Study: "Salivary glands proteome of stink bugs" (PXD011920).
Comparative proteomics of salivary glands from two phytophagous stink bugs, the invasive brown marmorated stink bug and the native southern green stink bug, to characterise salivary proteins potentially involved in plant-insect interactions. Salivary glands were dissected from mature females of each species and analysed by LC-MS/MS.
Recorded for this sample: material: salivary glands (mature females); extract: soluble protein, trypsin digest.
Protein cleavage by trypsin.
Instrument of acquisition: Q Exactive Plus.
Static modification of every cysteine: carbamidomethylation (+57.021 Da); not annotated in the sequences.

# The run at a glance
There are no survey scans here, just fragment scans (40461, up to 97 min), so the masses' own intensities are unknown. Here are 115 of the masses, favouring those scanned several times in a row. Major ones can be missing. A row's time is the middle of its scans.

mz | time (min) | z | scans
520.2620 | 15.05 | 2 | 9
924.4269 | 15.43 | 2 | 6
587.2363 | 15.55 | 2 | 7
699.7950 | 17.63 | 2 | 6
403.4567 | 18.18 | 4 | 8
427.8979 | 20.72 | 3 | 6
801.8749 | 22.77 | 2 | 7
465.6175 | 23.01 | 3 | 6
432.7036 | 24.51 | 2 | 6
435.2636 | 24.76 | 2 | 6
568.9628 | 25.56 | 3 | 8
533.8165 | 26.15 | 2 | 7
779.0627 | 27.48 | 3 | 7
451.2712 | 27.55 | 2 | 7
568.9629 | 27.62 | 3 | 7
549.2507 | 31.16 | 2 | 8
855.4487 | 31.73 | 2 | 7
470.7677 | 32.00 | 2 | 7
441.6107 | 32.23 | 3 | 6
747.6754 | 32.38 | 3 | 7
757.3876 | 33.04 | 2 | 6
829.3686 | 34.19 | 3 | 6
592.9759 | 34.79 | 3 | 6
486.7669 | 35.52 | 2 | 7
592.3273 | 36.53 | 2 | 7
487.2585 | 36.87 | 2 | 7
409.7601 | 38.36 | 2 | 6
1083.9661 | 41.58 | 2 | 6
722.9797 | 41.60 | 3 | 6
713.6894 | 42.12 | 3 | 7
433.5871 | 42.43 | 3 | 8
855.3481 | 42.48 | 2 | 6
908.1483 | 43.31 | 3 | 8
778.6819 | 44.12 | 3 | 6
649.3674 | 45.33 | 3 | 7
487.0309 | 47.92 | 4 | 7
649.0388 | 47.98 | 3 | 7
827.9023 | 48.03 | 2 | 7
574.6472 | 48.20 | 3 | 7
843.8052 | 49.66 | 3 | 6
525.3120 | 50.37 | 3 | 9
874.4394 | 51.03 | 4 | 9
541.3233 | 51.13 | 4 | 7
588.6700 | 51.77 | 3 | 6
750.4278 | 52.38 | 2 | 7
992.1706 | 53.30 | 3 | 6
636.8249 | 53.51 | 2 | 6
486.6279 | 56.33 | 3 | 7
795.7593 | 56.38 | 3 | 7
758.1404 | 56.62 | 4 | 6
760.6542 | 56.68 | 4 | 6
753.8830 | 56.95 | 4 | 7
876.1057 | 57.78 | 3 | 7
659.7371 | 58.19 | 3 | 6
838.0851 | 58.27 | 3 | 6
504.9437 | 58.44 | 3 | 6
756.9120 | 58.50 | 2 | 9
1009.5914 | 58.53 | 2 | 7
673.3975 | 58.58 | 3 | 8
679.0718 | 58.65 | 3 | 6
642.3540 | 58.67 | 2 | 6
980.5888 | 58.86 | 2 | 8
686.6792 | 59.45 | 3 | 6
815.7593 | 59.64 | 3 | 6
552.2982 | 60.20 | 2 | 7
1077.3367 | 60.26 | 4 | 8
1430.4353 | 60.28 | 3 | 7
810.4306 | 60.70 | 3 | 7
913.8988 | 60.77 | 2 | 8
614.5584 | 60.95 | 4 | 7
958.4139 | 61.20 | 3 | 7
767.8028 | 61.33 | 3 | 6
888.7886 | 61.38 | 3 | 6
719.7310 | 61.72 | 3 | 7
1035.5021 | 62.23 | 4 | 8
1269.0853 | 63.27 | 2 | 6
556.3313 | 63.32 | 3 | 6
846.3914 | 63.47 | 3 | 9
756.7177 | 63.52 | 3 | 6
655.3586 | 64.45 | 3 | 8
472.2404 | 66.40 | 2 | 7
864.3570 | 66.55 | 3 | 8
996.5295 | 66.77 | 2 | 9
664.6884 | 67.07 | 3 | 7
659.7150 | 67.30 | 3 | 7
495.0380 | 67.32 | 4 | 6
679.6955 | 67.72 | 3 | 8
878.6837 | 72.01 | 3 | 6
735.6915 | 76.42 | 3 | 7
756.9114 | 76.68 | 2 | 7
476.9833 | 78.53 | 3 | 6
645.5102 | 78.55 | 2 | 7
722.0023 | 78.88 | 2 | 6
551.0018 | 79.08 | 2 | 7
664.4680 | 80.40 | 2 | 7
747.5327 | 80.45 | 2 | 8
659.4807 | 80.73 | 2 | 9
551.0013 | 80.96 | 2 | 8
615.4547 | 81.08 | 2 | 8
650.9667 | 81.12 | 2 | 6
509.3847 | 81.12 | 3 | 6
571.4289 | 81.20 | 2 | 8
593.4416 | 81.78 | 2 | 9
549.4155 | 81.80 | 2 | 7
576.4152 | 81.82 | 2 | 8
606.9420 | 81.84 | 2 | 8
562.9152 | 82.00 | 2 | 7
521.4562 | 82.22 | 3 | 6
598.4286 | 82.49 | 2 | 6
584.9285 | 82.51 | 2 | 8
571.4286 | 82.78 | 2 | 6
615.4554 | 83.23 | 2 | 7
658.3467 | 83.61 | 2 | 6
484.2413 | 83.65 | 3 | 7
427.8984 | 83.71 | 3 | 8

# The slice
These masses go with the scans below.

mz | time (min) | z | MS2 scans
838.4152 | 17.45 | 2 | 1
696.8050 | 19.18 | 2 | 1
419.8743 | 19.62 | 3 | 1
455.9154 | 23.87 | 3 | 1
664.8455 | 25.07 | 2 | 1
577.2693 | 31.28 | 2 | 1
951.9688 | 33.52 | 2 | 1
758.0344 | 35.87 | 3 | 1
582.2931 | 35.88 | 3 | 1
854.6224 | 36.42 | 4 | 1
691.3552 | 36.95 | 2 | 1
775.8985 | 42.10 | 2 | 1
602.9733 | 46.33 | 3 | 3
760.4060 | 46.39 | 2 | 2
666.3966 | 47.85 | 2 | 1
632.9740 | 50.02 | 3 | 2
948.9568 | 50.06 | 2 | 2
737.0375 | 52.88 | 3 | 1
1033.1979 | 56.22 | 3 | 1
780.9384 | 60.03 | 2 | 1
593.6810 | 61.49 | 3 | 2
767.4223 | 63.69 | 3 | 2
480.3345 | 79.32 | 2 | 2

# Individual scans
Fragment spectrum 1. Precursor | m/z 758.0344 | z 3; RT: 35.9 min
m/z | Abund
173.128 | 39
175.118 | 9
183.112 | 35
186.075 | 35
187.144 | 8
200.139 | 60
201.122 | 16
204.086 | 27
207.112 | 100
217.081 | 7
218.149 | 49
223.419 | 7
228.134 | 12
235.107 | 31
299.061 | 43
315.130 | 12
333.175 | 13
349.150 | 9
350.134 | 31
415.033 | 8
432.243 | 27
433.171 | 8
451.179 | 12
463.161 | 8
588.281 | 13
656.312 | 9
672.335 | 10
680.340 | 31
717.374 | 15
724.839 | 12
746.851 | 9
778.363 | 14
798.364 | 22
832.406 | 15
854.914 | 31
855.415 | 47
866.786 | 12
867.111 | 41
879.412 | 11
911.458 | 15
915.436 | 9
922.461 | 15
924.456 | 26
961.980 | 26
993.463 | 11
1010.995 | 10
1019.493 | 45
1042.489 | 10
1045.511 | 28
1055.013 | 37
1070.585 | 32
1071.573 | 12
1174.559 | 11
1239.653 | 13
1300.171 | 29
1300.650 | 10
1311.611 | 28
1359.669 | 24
Proposed peptide: YADTILFHHEGGVDIGDVDAK, probability 99%
Fragment annotation:
207.112  a2
200.139  y2-H2O
218.149  y2
855.415  y16 2+ M+1
1019.493  y19 2+
1055.013  y20 2+
235.107  b2
854.914  y16 2+
350.134  b3
1311.611  y13
1045.511  y11
432.243  y4
961.980  y18 2+
201.122  y2-NH3
832.406  y8
717.374  y7
911.458  y17 2+
778.363  b14 2+
333.175  y3
724.839  y14 2+
451.179  b4
1174.559  y12
656.312  y13 2+
433.171  b4-H2O
217.081  internal DT

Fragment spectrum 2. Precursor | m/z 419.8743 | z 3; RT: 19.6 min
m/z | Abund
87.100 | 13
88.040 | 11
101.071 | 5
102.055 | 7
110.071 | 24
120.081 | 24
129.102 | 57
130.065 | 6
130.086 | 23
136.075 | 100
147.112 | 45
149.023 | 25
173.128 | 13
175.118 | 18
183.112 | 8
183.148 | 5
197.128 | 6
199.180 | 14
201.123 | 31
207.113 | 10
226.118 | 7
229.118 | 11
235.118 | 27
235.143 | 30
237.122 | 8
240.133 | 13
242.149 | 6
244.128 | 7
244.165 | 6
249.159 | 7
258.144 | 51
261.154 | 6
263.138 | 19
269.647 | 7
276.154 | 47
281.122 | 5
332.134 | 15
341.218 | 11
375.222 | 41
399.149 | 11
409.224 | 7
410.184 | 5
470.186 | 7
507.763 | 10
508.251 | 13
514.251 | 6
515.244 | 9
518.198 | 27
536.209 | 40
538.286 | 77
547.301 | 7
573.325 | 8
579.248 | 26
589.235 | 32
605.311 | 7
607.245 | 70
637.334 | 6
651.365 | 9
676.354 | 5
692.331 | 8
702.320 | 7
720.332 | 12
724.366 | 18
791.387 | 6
Proposed peptide: HPDADALYVEK, probability 99%
Fragment annotation:
136.075  imm. Y
538.286  y4
607.245  b6
129.102  y1-H2O
258.144  y2-H2O
276.154  y2
147.112  y1
375.222  y3
536.209  b5
589.235  b6-H2O
201.123  internal VE-CO
235.143  internal YV-CO
518.198  b5-H2O
235.118  b2
579.248  a6
110.071  imm. H
130.086  y1-NH3
263.138  internal YV
332.134  b3-H2O
720.332  b7
229.118  internal VE
88.040  imm. D
399.149  internal PDAD
651.365  y5
692.331  a7
702.320  b7-H2O
102.055  imm. E
470.186  internal PDADA
269.647  y4 2+

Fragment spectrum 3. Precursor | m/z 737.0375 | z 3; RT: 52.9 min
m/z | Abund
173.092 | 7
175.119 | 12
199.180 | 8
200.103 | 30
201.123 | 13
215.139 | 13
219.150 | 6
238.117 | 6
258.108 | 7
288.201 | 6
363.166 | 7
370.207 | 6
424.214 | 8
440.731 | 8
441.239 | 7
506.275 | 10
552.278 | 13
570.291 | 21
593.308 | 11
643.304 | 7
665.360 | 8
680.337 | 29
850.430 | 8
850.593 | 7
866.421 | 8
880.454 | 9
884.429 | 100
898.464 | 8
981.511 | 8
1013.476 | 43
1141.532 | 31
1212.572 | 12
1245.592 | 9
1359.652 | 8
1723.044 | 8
Proposed peptide: ELAQQIQSVAQEFGSSSMIR, probability 99%
Fragment annotation:
884.429  y8
1013.476  y9
1141.532  y10
200.103  internal AQ
680.337  y6
570.291  b5
215.139  a2
552.278  b5-H2O
1212.572  y11
175.119  y1
593.308  y5
506.275  y4
880.454  b8-H2O
424.214  b4-H2O
665.360  b6-H2O
866.421  y8-H2O
898.464  b8
258.108  internal QE
288.201  y2
370.207  internal QQI

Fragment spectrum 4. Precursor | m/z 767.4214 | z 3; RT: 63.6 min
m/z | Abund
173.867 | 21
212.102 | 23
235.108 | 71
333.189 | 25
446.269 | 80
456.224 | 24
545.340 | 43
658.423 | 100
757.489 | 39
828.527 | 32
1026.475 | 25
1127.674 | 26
Proposed peptide: SFVPNMIGGAAQADLAVLVISAR, probability 90%
Fragment annotation:
658.423  y6
446.269  y4
235.108  b2
545.340  y5
757.489  y7
828.527  y8
1127.674  y11
333.189  y3
456.224  internal PNMI
212.102  internal PN

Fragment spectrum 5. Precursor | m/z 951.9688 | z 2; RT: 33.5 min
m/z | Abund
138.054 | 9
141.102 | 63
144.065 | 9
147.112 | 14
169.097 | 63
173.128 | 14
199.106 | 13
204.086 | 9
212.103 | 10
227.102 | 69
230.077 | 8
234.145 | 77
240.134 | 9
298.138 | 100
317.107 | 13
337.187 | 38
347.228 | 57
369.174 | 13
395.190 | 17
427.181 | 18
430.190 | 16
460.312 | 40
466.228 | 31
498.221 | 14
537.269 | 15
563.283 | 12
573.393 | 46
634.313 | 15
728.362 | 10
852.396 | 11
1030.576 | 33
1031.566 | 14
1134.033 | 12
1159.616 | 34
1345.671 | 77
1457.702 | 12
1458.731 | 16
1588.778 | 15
Proposed peptide: ISNDQGEEDNEVLLLSK, probability 99%
Fragment annotation:
298.138  b3-NH3
1345.671  y12
234.145  y2
347.228  y3
573.393  y5
460.312  y4
1159.616  y10
1030.576  y9
430.190  b4
1588.778  y14
147.112  y1
173.128  a2
317.107  internal SND
728.362  y13-H2O 2+
230.077  internal ND

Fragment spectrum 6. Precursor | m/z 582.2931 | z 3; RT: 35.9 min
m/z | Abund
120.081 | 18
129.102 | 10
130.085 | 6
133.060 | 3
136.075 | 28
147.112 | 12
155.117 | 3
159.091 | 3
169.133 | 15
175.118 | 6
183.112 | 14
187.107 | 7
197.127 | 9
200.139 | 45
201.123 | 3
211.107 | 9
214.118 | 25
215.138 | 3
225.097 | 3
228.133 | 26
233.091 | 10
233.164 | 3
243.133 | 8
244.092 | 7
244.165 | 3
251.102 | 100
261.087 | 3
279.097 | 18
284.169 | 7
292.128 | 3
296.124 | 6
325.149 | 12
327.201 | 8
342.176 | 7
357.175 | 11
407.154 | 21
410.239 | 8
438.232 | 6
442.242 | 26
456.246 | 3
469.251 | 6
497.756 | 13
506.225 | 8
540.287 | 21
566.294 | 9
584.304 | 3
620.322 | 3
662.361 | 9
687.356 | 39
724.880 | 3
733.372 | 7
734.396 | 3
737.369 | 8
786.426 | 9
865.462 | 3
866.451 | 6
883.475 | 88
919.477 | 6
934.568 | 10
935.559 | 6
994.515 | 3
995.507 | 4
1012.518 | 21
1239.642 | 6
Proposed peptide: DYQVNIEPVFANAHK, probability 99%
Fragment annotation:
251.102  a2
883.475  y8
200.139  internal QV-CO
687.356  y6
136.075  imm. Y
228.133  internal QV
442.242  y8 2+
214.118  internal VN
1012.518  y9
407.154  b3
540.287  y5
120.081  imm. F
279.097  b2
169.133  internal PV-CO
497.756  y9-H2O 2+
147.112  y1
357.175  internal NIE
129.102  y1-H2O
786.426  y7
197.127  internal PV
506.225  b4
243.133  internal IE
327.201  internal VNI
284.169  y2
342.176  internal QVN
469.251  y4
1239.642  y11
866.451  y8-NH3
130.085  y1-NH3
261.087  b2-H2O
994.515  y9-H2O
620.322  y11 2+
215.138  internal IE-CO
724.880  y13-H2O 2+
456.246  internal VNIE
292.128  internal YQ

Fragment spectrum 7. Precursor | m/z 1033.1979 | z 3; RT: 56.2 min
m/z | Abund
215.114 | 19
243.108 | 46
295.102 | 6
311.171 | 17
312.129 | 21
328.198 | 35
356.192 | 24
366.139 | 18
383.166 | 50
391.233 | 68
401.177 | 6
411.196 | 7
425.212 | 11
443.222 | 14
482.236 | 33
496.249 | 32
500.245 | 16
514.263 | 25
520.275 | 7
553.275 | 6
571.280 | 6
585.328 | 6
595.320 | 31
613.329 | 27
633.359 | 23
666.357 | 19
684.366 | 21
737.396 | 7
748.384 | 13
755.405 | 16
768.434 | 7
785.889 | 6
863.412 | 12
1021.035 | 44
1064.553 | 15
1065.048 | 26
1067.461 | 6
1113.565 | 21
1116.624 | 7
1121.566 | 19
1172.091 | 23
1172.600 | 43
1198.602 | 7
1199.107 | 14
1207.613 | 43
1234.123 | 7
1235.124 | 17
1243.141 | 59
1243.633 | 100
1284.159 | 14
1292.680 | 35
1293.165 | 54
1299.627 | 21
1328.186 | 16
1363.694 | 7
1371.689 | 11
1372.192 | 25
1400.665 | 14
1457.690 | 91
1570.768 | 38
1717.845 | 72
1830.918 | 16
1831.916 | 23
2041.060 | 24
Proposed peptide: GGGALSAVAATNSPIIFIGTGEHIDDLEPFK, probability 99%
Fragment annotation:
1243.633  y23 2+ M+1
1457.690  y13
1717.845  y15
391.233  y3
1243.141  y23 2+
243.108  b4
1021.035  y18 2+
1207.613  y22 2+
1172.600  y21 2+ M+1
1570.768  y14
1292.680  y24 2+
328.198  a5
496.249  b7-H2O
595.320  b8-H2O
613.329  b8
1065.048  y19 2+ M+1
514.263  b7
1372.192  y26 2+ M+1
356.192  b5
2041.060  y18
633.359  y5
1172.091  y21 2+
1831.916  y16 M+1
684.366  b9
1113.565  y9
1299.627  y11
215.114  a4
666.357  b9-H2O
1121.566  y20 2+
1328.186  y25 2+
755.405  b10
1830.918  y16
1064.553  y19 2+
1400.665  y12
443.222  b6
1199.107  y22-NH3 2+
1284.159  y24-NH3 2+
748.384  y6
863.412  y7
1371.689  y26 2+
425.212  b6-H2O
1234.123  y23-H2O 2+
737.396  b10-H2O
1198.602  y22-H2O 2+
520.275  y4
785.889  y14 2+

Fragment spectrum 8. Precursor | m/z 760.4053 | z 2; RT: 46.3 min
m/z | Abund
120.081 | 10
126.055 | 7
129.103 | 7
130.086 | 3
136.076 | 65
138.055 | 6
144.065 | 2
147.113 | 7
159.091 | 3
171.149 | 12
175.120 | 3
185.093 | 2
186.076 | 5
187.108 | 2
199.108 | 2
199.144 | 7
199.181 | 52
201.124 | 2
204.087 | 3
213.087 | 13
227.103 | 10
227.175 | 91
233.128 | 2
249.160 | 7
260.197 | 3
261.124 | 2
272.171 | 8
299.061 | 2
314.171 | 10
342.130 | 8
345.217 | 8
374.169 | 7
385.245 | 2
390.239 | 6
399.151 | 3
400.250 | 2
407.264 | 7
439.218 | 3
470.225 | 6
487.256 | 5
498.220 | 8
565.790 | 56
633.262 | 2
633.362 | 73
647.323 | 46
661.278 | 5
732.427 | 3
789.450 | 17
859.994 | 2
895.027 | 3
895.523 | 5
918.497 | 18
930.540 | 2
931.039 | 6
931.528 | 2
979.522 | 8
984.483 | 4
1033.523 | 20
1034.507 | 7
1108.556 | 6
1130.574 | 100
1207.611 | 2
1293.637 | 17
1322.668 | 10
Proposed peptide: ILYPDEGVPEFLK, probability 99%
Fragment annotation:
1130.574  y10
227.175  b2
633.362  y5
136.076  imm. Y
565.790  y10 2+
199.181  a2
647.323  y11 2+
1033.523  y9
918.497  y8
789.450  y7
1293.637  y11
213.087  internal PD
120.081  imm. F
227.103  internal PE
342.130  internal PDE
498.220  internal PDEGV
147.113  y1
374.169  internal PEF
407.264  y3
129.103  y1-H2O
390.239  b3
487.256  internal PEFL
130.086  y1-NH3
732.427  y6
260.197  y2
399.151  internal PDEG
261.124  internal YP
199.108  internal PE-CO
185.093  internal PD-CO
233.128  internal YP-CO

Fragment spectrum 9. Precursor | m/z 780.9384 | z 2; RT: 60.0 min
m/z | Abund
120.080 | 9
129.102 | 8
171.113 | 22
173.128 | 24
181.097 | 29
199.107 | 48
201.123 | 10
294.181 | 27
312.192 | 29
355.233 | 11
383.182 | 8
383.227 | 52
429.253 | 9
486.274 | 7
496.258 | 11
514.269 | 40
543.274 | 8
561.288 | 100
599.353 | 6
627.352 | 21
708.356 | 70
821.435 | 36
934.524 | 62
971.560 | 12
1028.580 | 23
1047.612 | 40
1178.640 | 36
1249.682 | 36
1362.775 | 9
Proposed peptide: PTLAMILLFPTSEK, probability 99%
Fragment annotation:
561.288  y5
708.356  y6
934.524  y8
383.227  b4
199.107  b2
1047.612  y9
514.269  b5
821.435  y7
1178.640  y10
1249.682  y11
181.097  b2-H2O
312.192  b3
294.181  b3-H2O
171.113  a2
627.352  b6
496.258  b5-H2O
355.233  a4
429.253  internal LAMI
120.080  imm. F
1362.775  y12
129.102  y1-H2O
543.274  y5-H2O
486.274  a5

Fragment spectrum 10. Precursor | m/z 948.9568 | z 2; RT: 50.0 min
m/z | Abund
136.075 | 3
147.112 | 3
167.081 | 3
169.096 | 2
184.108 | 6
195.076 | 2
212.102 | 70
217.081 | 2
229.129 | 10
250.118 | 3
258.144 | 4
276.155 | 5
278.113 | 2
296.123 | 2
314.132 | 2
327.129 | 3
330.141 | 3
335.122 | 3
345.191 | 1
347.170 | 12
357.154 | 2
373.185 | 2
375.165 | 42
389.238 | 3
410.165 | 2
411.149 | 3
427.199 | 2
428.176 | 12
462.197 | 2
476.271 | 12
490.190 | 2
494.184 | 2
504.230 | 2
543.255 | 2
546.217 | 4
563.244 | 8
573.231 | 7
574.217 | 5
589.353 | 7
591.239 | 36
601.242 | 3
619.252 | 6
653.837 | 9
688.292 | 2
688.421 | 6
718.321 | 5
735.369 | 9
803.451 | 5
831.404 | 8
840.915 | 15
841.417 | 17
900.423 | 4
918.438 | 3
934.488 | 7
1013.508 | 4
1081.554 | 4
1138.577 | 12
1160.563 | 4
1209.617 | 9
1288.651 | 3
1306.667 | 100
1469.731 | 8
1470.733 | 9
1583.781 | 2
Proposed peptide: TDPNYPAGFMDVISIEK, probability 99%
Fragment annotation:
1306.667  y12
212.102  internal PN
375.165  internal PNY
591.239  b5
841.417  y15 2+ M+1
840.915  y15 2+
476.271  y4
1138.577  y10
428.176  b4
1209.617  y11
653.837  y12 2+
735.369  y13 2+
1470.733  y13 M+1
1469.731  y13
563.244  a5
934.488  y8
589.353  y5
573.231  b5-H2O
184.108  internal PN-CO
619.252  internal PAGFMD
688.421  y6
574.217  b5-NH3
803.451  y7
276.155  y2
1081.554  y9
258.144  y2-H2O
411.149  b4-NH3
136.075  imm. Y
1288.651  y12-H2O
327.129  internal DPN
250.118  internal NY-CO
389.238  y3
147.112  y1
490.190  internal DPNY
217.081  b2
1583.781  y14
410.165  b4-H2O
373.185  internal PAGF
543.255  internal PNYPA
278.113  internal NY
314.132  b3
169.096  internal PA
296.123  b3-H2O
688.292  b6

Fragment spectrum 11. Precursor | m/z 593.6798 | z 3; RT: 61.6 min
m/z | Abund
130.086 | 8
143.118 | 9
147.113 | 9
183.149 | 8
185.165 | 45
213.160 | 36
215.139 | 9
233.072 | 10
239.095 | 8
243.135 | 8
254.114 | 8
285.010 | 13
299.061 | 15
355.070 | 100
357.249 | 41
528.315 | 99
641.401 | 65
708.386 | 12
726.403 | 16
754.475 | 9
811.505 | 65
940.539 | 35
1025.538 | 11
Proposed peptide: VLEPSSILEGLIGNPIK, probability 99%
Fragment annotation:
528.315  y5
641.401  y6
811.505  y8
185.165  a2
357.249  y3
213.160  b2
940.539  y9
726.403  b7
708.386  b7-H2O
1025.538  b10
147.113  y1
754.475  y7
215.139  internal LE-CO
243.135  internal LE
130.086  y1-NH3

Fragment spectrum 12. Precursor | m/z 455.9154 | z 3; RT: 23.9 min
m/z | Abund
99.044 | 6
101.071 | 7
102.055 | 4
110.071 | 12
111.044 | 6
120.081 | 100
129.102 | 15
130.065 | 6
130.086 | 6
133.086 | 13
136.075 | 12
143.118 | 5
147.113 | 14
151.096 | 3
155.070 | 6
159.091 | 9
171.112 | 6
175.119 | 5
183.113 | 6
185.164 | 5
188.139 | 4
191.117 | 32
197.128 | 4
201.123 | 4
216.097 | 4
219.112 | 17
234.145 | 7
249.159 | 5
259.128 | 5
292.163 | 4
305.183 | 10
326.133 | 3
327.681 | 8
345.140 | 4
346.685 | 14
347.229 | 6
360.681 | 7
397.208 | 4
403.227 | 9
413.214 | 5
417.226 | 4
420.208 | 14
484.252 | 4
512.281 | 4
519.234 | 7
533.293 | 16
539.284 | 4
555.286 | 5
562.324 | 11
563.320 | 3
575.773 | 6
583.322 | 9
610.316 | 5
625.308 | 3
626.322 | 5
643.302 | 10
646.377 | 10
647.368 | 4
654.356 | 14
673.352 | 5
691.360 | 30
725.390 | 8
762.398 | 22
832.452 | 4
Proposed peptide: HKNPGWILN[Deamidated]GTK, probability 99%
Fragment annotation:
533.293  y5
129.102  y1-H2O
420.208  y4
147.113  y1
110.071  imm. H
646.377  y6
305.183  y3
159.091  imm. W
360.681  b6 2+
130.086  y1-NH3
610.316  b11 2+
259.128  b5-NH3 2+
417.226  b7 2+
832.452  y7

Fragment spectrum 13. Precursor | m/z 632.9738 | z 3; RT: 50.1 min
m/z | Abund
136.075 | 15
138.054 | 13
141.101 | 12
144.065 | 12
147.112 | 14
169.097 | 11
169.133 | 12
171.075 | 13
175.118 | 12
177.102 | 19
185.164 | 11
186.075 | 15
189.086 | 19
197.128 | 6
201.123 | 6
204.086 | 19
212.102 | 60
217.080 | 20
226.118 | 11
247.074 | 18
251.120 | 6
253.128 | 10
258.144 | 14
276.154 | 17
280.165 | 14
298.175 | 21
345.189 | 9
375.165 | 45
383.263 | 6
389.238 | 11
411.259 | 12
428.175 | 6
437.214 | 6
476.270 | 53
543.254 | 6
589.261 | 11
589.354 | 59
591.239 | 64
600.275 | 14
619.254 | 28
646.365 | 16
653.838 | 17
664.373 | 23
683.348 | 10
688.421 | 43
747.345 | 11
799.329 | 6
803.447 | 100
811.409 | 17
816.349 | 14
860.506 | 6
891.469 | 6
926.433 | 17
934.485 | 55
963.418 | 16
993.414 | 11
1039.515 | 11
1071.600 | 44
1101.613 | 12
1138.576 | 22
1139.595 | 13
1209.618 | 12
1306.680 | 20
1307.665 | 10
The same neutral mass as scan 10, at another charge and at about the same time. Recurring here: that scan's y4, y5, y6, y7, y8, y10, y11 and y12 2+.
Proposed peptide: TDPNYPAGFMDVISIEK, probability 99%
Fragment annotation:
803.447  y7
591.239  b5
212.102  internal PN
589.354  y5
934.485  y8
476.270  y4
375.165  internal PNY
688.421  y6
619.254  internal PAGFMD
1138.576  y10
217.080  b2
189.086  a2
247.074  internal MD
276.154  y2
653.838  y12 2+
963.418  b9
136.075  imm. Y
600.275  internal PNYPAG
147.112  y1
258.144  y2-H2O
816.349  b8
1209.618  y11
141.101  internal PA-CO
226.118  internal PAG
169.097  internal PA
389.238  y3
201.123  internal IS
799.329  b8-NH3
428.175  b4
543.254  internal PNYPA

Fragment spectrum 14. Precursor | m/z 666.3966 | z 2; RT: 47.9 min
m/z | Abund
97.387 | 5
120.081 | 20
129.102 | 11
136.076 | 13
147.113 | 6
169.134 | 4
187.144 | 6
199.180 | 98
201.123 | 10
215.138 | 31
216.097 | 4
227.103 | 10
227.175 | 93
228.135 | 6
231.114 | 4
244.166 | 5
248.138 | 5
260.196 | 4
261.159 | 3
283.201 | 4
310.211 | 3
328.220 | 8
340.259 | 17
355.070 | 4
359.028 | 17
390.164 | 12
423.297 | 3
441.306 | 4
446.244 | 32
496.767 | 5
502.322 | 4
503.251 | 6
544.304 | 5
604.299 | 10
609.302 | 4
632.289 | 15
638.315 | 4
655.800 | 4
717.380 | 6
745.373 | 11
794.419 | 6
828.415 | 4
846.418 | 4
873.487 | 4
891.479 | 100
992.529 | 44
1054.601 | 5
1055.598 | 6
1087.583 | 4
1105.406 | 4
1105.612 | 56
Proposed peptide: LLLTPEYLELK, probability 99%
Fragment annotation:
891.479  y7
199.180  a2
227.175  b2
1105.612  y9
992.529  y8
446.244  y7 2+
215.138  internal LT
340.259  b3
632.289  internal PEYLE
136.076  imm. Y
390.164  internal PEY
129.102  y1-H2O
745.373  internal PEYLEL
227.103  internal PE
328.220  internal LLT
147.113  y1
503.251  internal PEYL
187.144  internal LT-CO
496.767  y8 2+
544.304  y9-H2O 2+
502.322  y4
441.306  b4
260.196  y2
310.211  internal LLT-H2O
423.297  b4-H2O

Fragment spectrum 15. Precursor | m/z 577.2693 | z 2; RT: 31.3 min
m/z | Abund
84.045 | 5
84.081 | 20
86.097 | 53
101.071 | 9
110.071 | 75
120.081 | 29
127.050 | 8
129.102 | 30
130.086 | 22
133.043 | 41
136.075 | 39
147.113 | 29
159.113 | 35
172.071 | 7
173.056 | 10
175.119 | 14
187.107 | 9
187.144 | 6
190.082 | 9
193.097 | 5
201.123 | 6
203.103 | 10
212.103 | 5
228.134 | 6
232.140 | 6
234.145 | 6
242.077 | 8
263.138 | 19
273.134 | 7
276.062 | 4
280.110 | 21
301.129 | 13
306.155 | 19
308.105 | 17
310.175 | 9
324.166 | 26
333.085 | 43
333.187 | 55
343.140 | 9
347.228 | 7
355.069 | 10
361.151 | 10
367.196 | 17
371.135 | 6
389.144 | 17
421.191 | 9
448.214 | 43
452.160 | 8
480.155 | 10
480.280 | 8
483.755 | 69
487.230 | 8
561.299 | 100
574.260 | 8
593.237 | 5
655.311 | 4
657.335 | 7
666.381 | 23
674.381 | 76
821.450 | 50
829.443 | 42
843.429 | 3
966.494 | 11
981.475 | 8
Proposed peptide: GDCFILDTGR, probability 99%
Fragment annotation:
561.299  y5
674.381  y6
333.187  y3
86.097  imm. L/I
821.450  y7
448.214  y4
333.085  b3
133.043  imm. C(cam)
120.081  imm. F
175.119  y1
173.056  b2
480.155  b4
421.191  internal CFI
452.160  a4
981.475  y8
232.140  y2
593.237  b5

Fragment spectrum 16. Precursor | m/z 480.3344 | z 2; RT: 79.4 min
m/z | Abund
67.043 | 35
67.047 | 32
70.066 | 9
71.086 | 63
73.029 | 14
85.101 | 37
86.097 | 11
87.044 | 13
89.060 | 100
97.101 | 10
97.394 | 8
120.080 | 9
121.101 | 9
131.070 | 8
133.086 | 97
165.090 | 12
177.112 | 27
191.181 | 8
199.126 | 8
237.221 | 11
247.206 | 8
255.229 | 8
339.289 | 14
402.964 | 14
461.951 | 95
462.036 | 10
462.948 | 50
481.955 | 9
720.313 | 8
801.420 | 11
Proposed peptide: none found

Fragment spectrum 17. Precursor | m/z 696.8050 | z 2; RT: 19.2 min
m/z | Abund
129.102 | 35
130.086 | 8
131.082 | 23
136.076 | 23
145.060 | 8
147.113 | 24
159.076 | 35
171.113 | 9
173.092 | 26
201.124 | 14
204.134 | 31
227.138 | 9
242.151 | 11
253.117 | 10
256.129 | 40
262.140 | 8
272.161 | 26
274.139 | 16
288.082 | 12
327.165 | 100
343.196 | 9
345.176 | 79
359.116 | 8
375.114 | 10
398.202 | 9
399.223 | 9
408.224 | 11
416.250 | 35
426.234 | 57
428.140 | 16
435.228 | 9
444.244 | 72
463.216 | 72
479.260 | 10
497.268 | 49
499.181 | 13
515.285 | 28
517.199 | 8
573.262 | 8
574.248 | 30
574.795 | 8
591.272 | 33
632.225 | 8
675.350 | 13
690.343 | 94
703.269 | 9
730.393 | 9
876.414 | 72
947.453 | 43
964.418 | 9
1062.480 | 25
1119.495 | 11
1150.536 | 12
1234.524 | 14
Proposed peptide: ASN[Deamidated]GDAWVQGSDGK, probability 98%
Fragment annotation:
690.343  y7
876.414  y8
463.216  y5
947.453  y9
159.076  b2
129.102  y1-H2O
591.272  y6
204.134  y2
574.248  y6-NH3
1062.480  y10
147.113  y1
131.082  a2
428.140  b5-H2O
1234.524  y12
499.181  b6-H2O
288.082  internal N[Deamidated]GD
1119.495  y11
375.114  internal SN[Deamidated]GD
703.269  b7
573.262  y6-H2O
145.060  internal GS
130.086  y1-NH3

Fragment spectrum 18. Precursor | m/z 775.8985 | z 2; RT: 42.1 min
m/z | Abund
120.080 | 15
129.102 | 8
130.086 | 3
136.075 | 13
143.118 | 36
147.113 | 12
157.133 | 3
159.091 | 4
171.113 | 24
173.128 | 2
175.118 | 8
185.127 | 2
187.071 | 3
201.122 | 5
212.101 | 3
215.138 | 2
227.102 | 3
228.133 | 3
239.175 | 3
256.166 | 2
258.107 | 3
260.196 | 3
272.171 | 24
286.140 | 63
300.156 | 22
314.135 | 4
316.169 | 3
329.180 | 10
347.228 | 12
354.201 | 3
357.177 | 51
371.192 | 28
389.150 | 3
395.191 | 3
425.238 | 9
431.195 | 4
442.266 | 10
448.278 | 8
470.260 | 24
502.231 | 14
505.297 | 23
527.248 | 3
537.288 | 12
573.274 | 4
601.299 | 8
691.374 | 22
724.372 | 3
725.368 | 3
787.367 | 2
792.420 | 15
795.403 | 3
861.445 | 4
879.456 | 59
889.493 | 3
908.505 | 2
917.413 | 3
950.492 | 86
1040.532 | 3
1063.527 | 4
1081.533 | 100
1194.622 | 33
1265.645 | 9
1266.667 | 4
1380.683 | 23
Proposed peptide: AVDALMASTWGTSIK, probability 99%
Fragment annotation:
1081.533  y10
950.492  y9
286.140  b3
879.456  y8
357.177  b4
143.118  a2
1194.622  y11
171.113  b2
470.260  b5
505.297  y5
1380.683  y13
691.374  y6
300.156  internal DAL
792.420  y7
147.113  y1
347.228  y3
329.180  a4
442.266  a5
1265.645  y12
601.299  b6
129.102  y1-H2O
448.278  y4
201.122  internal SI
1063.527  y10-H2O
861.445  y8-H2O
431.195  internal DALM
159.091  imm. W
130.086  y1-NH3
260.196  y2
157.133  internal AL-CO
316.169  internal ALM
187.071  internal DA
185.127  internal AL
173.128  internal SI-CO

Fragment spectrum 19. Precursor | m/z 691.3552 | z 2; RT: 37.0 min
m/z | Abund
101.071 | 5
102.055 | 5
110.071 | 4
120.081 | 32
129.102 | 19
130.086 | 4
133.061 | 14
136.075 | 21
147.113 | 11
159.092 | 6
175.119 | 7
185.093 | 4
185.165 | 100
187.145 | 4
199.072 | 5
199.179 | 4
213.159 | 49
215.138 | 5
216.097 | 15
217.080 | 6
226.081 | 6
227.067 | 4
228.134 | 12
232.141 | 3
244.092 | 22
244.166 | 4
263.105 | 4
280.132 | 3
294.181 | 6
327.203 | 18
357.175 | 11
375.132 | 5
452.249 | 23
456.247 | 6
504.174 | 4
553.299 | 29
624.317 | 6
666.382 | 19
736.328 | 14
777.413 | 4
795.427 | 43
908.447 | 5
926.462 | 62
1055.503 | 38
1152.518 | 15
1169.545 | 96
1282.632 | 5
Proposed peptide: VLNEMELTGTFK, probability 99%
Fragment annotation:
185.165  a2
1169.545  y10
926.462  y8
213.159  b2
795.427  y7
1055.503  y9
120.081  imm. F
553.299  y5
452.249  y4
244.092  internal NE
129.102  y1-H2O
666.382  y6
327.203  b3
1152.518  y10-NH3
216.097  internal NE-CO
228.134  internal LN
147.113  y1
357.175  internal LNE
294.181  y2
456.247  b4
226.081  internal NE-H2O
375.132  internal NEM
1282.632  y11
215.138  internal LT
908.447  y8-H2O
102.055  imm. E
504.174  internal NEME
777.413  y7-H2O
187.145  internal LT-CO
130.086  y1-NH3

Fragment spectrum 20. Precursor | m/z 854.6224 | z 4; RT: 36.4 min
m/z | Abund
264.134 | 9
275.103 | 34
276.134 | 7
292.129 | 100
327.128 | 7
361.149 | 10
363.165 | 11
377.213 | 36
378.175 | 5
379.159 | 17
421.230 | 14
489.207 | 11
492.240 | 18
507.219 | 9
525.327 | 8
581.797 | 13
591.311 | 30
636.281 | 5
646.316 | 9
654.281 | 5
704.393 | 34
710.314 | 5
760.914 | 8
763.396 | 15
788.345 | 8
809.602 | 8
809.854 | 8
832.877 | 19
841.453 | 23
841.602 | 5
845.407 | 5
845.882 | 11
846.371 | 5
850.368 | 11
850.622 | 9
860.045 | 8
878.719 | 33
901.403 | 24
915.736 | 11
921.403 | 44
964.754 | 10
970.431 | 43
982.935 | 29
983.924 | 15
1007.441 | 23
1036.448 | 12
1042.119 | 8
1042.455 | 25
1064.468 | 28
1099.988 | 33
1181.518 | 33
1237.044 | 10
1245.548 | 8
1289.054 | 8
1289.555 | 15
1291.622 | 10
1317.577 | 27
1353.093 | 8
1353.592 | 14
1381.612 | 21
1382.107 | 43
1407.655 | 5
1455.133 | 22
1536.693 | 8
Proposed peptide: YQSQFGAGSQYAYYHEEDESSFHLVDTTR, probability 99%
Fragment annotation:
292.129  b2
921.403  y24 3+
970.431  y25 3+
1382.107  y24 2+ M+1
377.213  y3
275.103  b2-NH3
704.393  y6
878.719  y22 3+
1181.518  y19 2+
1099.988  y18 2+
591.311  y5
982.935  y16 2+
1064.468  y17 2+
1317.577  y22 2+
1042.455  y27 3+ M+1
901.403  y15 2+
841.453  y7
1455.133  y25 2+
1381.612  y24 2+
832.877  y14 2+
492.240  y4
379.159  b3
1289.555  y21 2+ M+1
1353.592  y23 2+ M+1
421.230  y7 2+
581.797  y10 2+
1036.448  b10-H2O
489.207  b4-H2O
363.165  internal SQF
850.368  p-NH3 4+
361.149  b3-H2O
1237.044  y20-NH3 2+
1291.622  y11
646.316  y11 2+
850.622  p-NH3 4+ M+1
507.219  b4
264.134  a2
1042.119  y27 3+
1245.548  y20 2+
1289.054  y21 2+
1353.093  y23 2+
276.134  internal QF
636.281  b5-H2O
654.281  b5

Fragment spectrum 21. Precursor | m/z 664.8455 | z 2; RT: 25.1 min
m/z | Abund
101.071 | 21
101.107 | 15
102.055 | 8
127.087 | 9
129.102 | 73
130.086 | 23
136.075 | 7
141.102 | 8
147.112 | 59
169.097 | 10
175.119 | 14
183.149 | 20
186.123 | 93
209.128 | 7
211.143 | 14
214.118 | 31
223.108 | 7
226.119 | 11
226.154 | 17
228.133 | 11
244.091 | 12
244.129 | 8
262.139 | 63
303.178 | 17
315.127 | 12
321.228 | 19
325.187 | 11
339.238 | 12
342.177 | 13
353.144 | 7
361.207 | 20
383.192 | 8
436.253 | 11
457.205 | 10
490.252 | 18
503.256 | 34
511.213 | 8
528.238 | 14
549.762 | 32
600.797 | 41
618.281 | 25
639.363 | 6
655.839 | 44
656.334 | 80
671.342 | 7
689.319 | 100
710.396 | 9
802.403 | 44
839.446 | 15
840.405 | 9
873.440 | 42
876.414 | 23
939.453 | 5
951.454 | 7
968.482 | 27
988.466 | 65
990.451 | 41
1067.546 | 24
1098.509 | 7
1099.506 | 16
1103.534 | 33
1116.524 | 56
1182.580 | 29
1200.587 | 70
Proposed peptide: none found

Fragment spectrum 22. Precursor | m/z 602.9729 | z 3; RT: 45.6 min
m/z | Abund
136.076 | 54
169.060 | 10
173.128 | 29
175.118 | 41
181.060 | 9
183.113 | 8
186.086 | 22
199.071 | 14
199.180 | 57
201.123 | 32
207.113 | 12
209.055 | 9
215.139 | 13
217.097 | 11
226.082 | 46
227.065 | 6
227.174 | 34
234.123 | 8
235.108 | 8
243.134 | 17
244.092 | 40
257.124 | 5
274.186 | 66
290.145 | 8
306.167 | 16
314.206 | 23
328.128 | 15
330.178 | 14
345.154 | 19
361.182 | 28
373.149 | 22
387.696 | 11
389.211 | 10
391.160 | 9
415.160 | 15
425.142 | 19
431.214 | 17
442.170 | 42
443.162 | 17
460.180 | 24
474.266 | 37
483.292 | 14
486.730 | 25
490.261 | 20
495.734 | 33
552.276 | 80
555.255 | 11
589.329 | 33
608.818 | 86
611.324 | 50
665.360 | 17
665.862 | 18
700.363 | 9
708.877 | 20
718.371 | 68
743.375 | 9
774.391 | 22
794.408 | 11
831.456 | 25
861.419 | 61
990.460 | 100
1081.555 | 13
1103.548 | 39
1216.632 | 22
Proposed peptide: ENFSILIESYHIADR, probability 99%
Fragment annotation:
990.460  y8
608.818  y10 2+
552.276  y9 2+
861.419  y7
199.180  internal IL-CO
136.076  imm. Y
611.324  y5
226.082  b2-H2O
175.118  y1
244.092  b2
1103.548  y9
474.266  y4
227.174  internal IL
495.734  y8 2+
201.123  internal SI
173.128  internal SI-CO
361.182  y3
486.730  y8-H2O 2+
460.180  b4-H2O
314.206  internal SIL
373.149  b3-H2O
1216.632  y10
774.391  y6
708.877  y12 2+
665.862  y11 2+ M+1
243.134  internal IE
665.360  y11 2+
431.214  y7 2+
306.167  y5 2+
215.139  internal IE-CO
207.113  internal FS-CO
217.097  internal FS-H2O
387.696  y6 2+
391.160  b3
700.363  y12-NH3 2+
290.145  y2
235.108  internal FS
183.113  internal SI-H2O
227.065  b2-NH3

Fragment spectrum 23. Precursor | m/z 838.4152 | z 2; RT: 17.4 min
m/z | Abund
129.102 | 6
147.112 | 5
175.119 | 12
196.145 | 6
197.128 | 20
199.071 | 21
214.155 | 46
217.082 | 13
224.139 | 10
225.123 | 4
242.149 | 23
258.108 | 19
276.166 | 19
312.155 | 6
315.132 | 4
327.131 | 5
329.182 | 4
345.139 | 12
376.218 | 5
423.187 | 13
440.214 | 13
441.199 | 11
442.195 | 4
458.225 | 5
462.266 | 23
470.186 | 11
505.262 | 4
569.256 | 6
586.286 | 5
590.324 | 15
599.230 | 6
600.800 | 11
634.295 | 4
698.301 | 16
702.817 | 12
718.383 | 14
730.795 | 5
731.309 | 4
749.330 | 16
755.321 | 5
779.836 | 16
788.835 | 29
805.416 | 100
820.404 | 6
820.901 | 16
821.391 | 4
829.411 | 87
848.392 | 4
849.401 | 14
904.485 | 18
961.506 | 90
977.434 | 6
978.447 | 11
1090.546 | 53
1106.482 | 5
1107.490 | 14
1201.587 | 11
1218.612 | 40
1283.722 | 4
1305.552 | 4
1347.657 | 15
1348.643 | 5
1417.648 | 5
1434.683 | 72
Proposed peptide: QLSEQEGVSQQSVTR, probability 99%
Fragment annotation:
805.416  y7
961.506  y9
829.411  p-H2O 2+
1434.683  y13
1090.546  y10
214.155  a2
1218.612  y11
462.266  y4
242.149  b2
199.071  internal SE-H2O
276.166  y2
258.108  internal EQ
904.485  y8
698.301  b6-NH3
1347.657  y12
590.324  y5
718.383  y6
440.214  b4-H2O
217.082  internal SE
175.119  y1
345.139  internal SEQ
441.199  b4-NH3
1201.587  y11-NH3
600.800  y11-H2O 2+
224.139  b2-H2O
569.256  b5-NH3
312.155  b3-NH3
1417.648  y13-NH3
755.321  b7-NH3
327.131  internal SEQ-H2O
458.225  b4
586.286  b5
315.132  internal QEG
225.123  b2-NH3
329.182  b3

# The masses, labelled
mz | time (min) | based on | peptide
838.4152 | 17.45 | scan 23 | QLSEQEGVSQQSVTR
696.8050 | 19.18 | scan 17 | ASN[Deamidated]GDAWVQGSDGK
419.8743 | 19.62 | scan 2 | HPDADALYVEK
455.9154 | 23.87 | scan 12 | HKNPGWILN[Deamidated]GTK
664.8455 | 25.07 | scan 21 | unassigned
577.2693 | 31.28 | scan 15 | GDCFILDTGR
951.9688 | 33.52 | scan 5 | ISNDQGEEDNEVLLLSK
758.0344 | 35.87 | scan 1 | YADTILFHHEGGVDIGDVDAK
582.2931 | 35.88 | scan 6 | DYQVNIEPVFANAHK
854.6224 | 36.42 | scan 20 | YQSQFGAGSQYAYYHEEDESSFHLVDTTR
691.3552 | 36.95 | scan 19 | VLNEMELTGTFK
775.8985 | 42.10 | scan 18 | AVDALMASTWGTSIK
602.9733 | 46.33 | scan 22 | ENFSILIESYHIADR
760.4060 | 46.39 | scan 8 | ILYPDEGVPEFLK
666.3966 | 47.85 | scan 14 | LLLTPEYLELK
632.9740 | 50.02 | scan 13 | TDPNYPAGFMDVISIEK
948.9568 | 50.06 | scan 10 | TDPNYPAGFMDVISIEK
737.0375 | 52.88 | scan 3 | ELAQQIQSVAQEFGSSSMIR
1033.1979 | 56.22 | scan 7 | GGGALSAVAATNSPIIFIGTGEHIDDLEPFK
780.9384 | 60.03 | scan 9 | PTLAMILLFPTSEK
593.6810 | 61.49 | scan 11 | VLEPSSILEGLIGNPIK
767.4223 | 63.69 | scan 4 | SFVPNMIGGAAQADLAVLVISAR
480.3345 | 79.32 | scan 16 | unassigned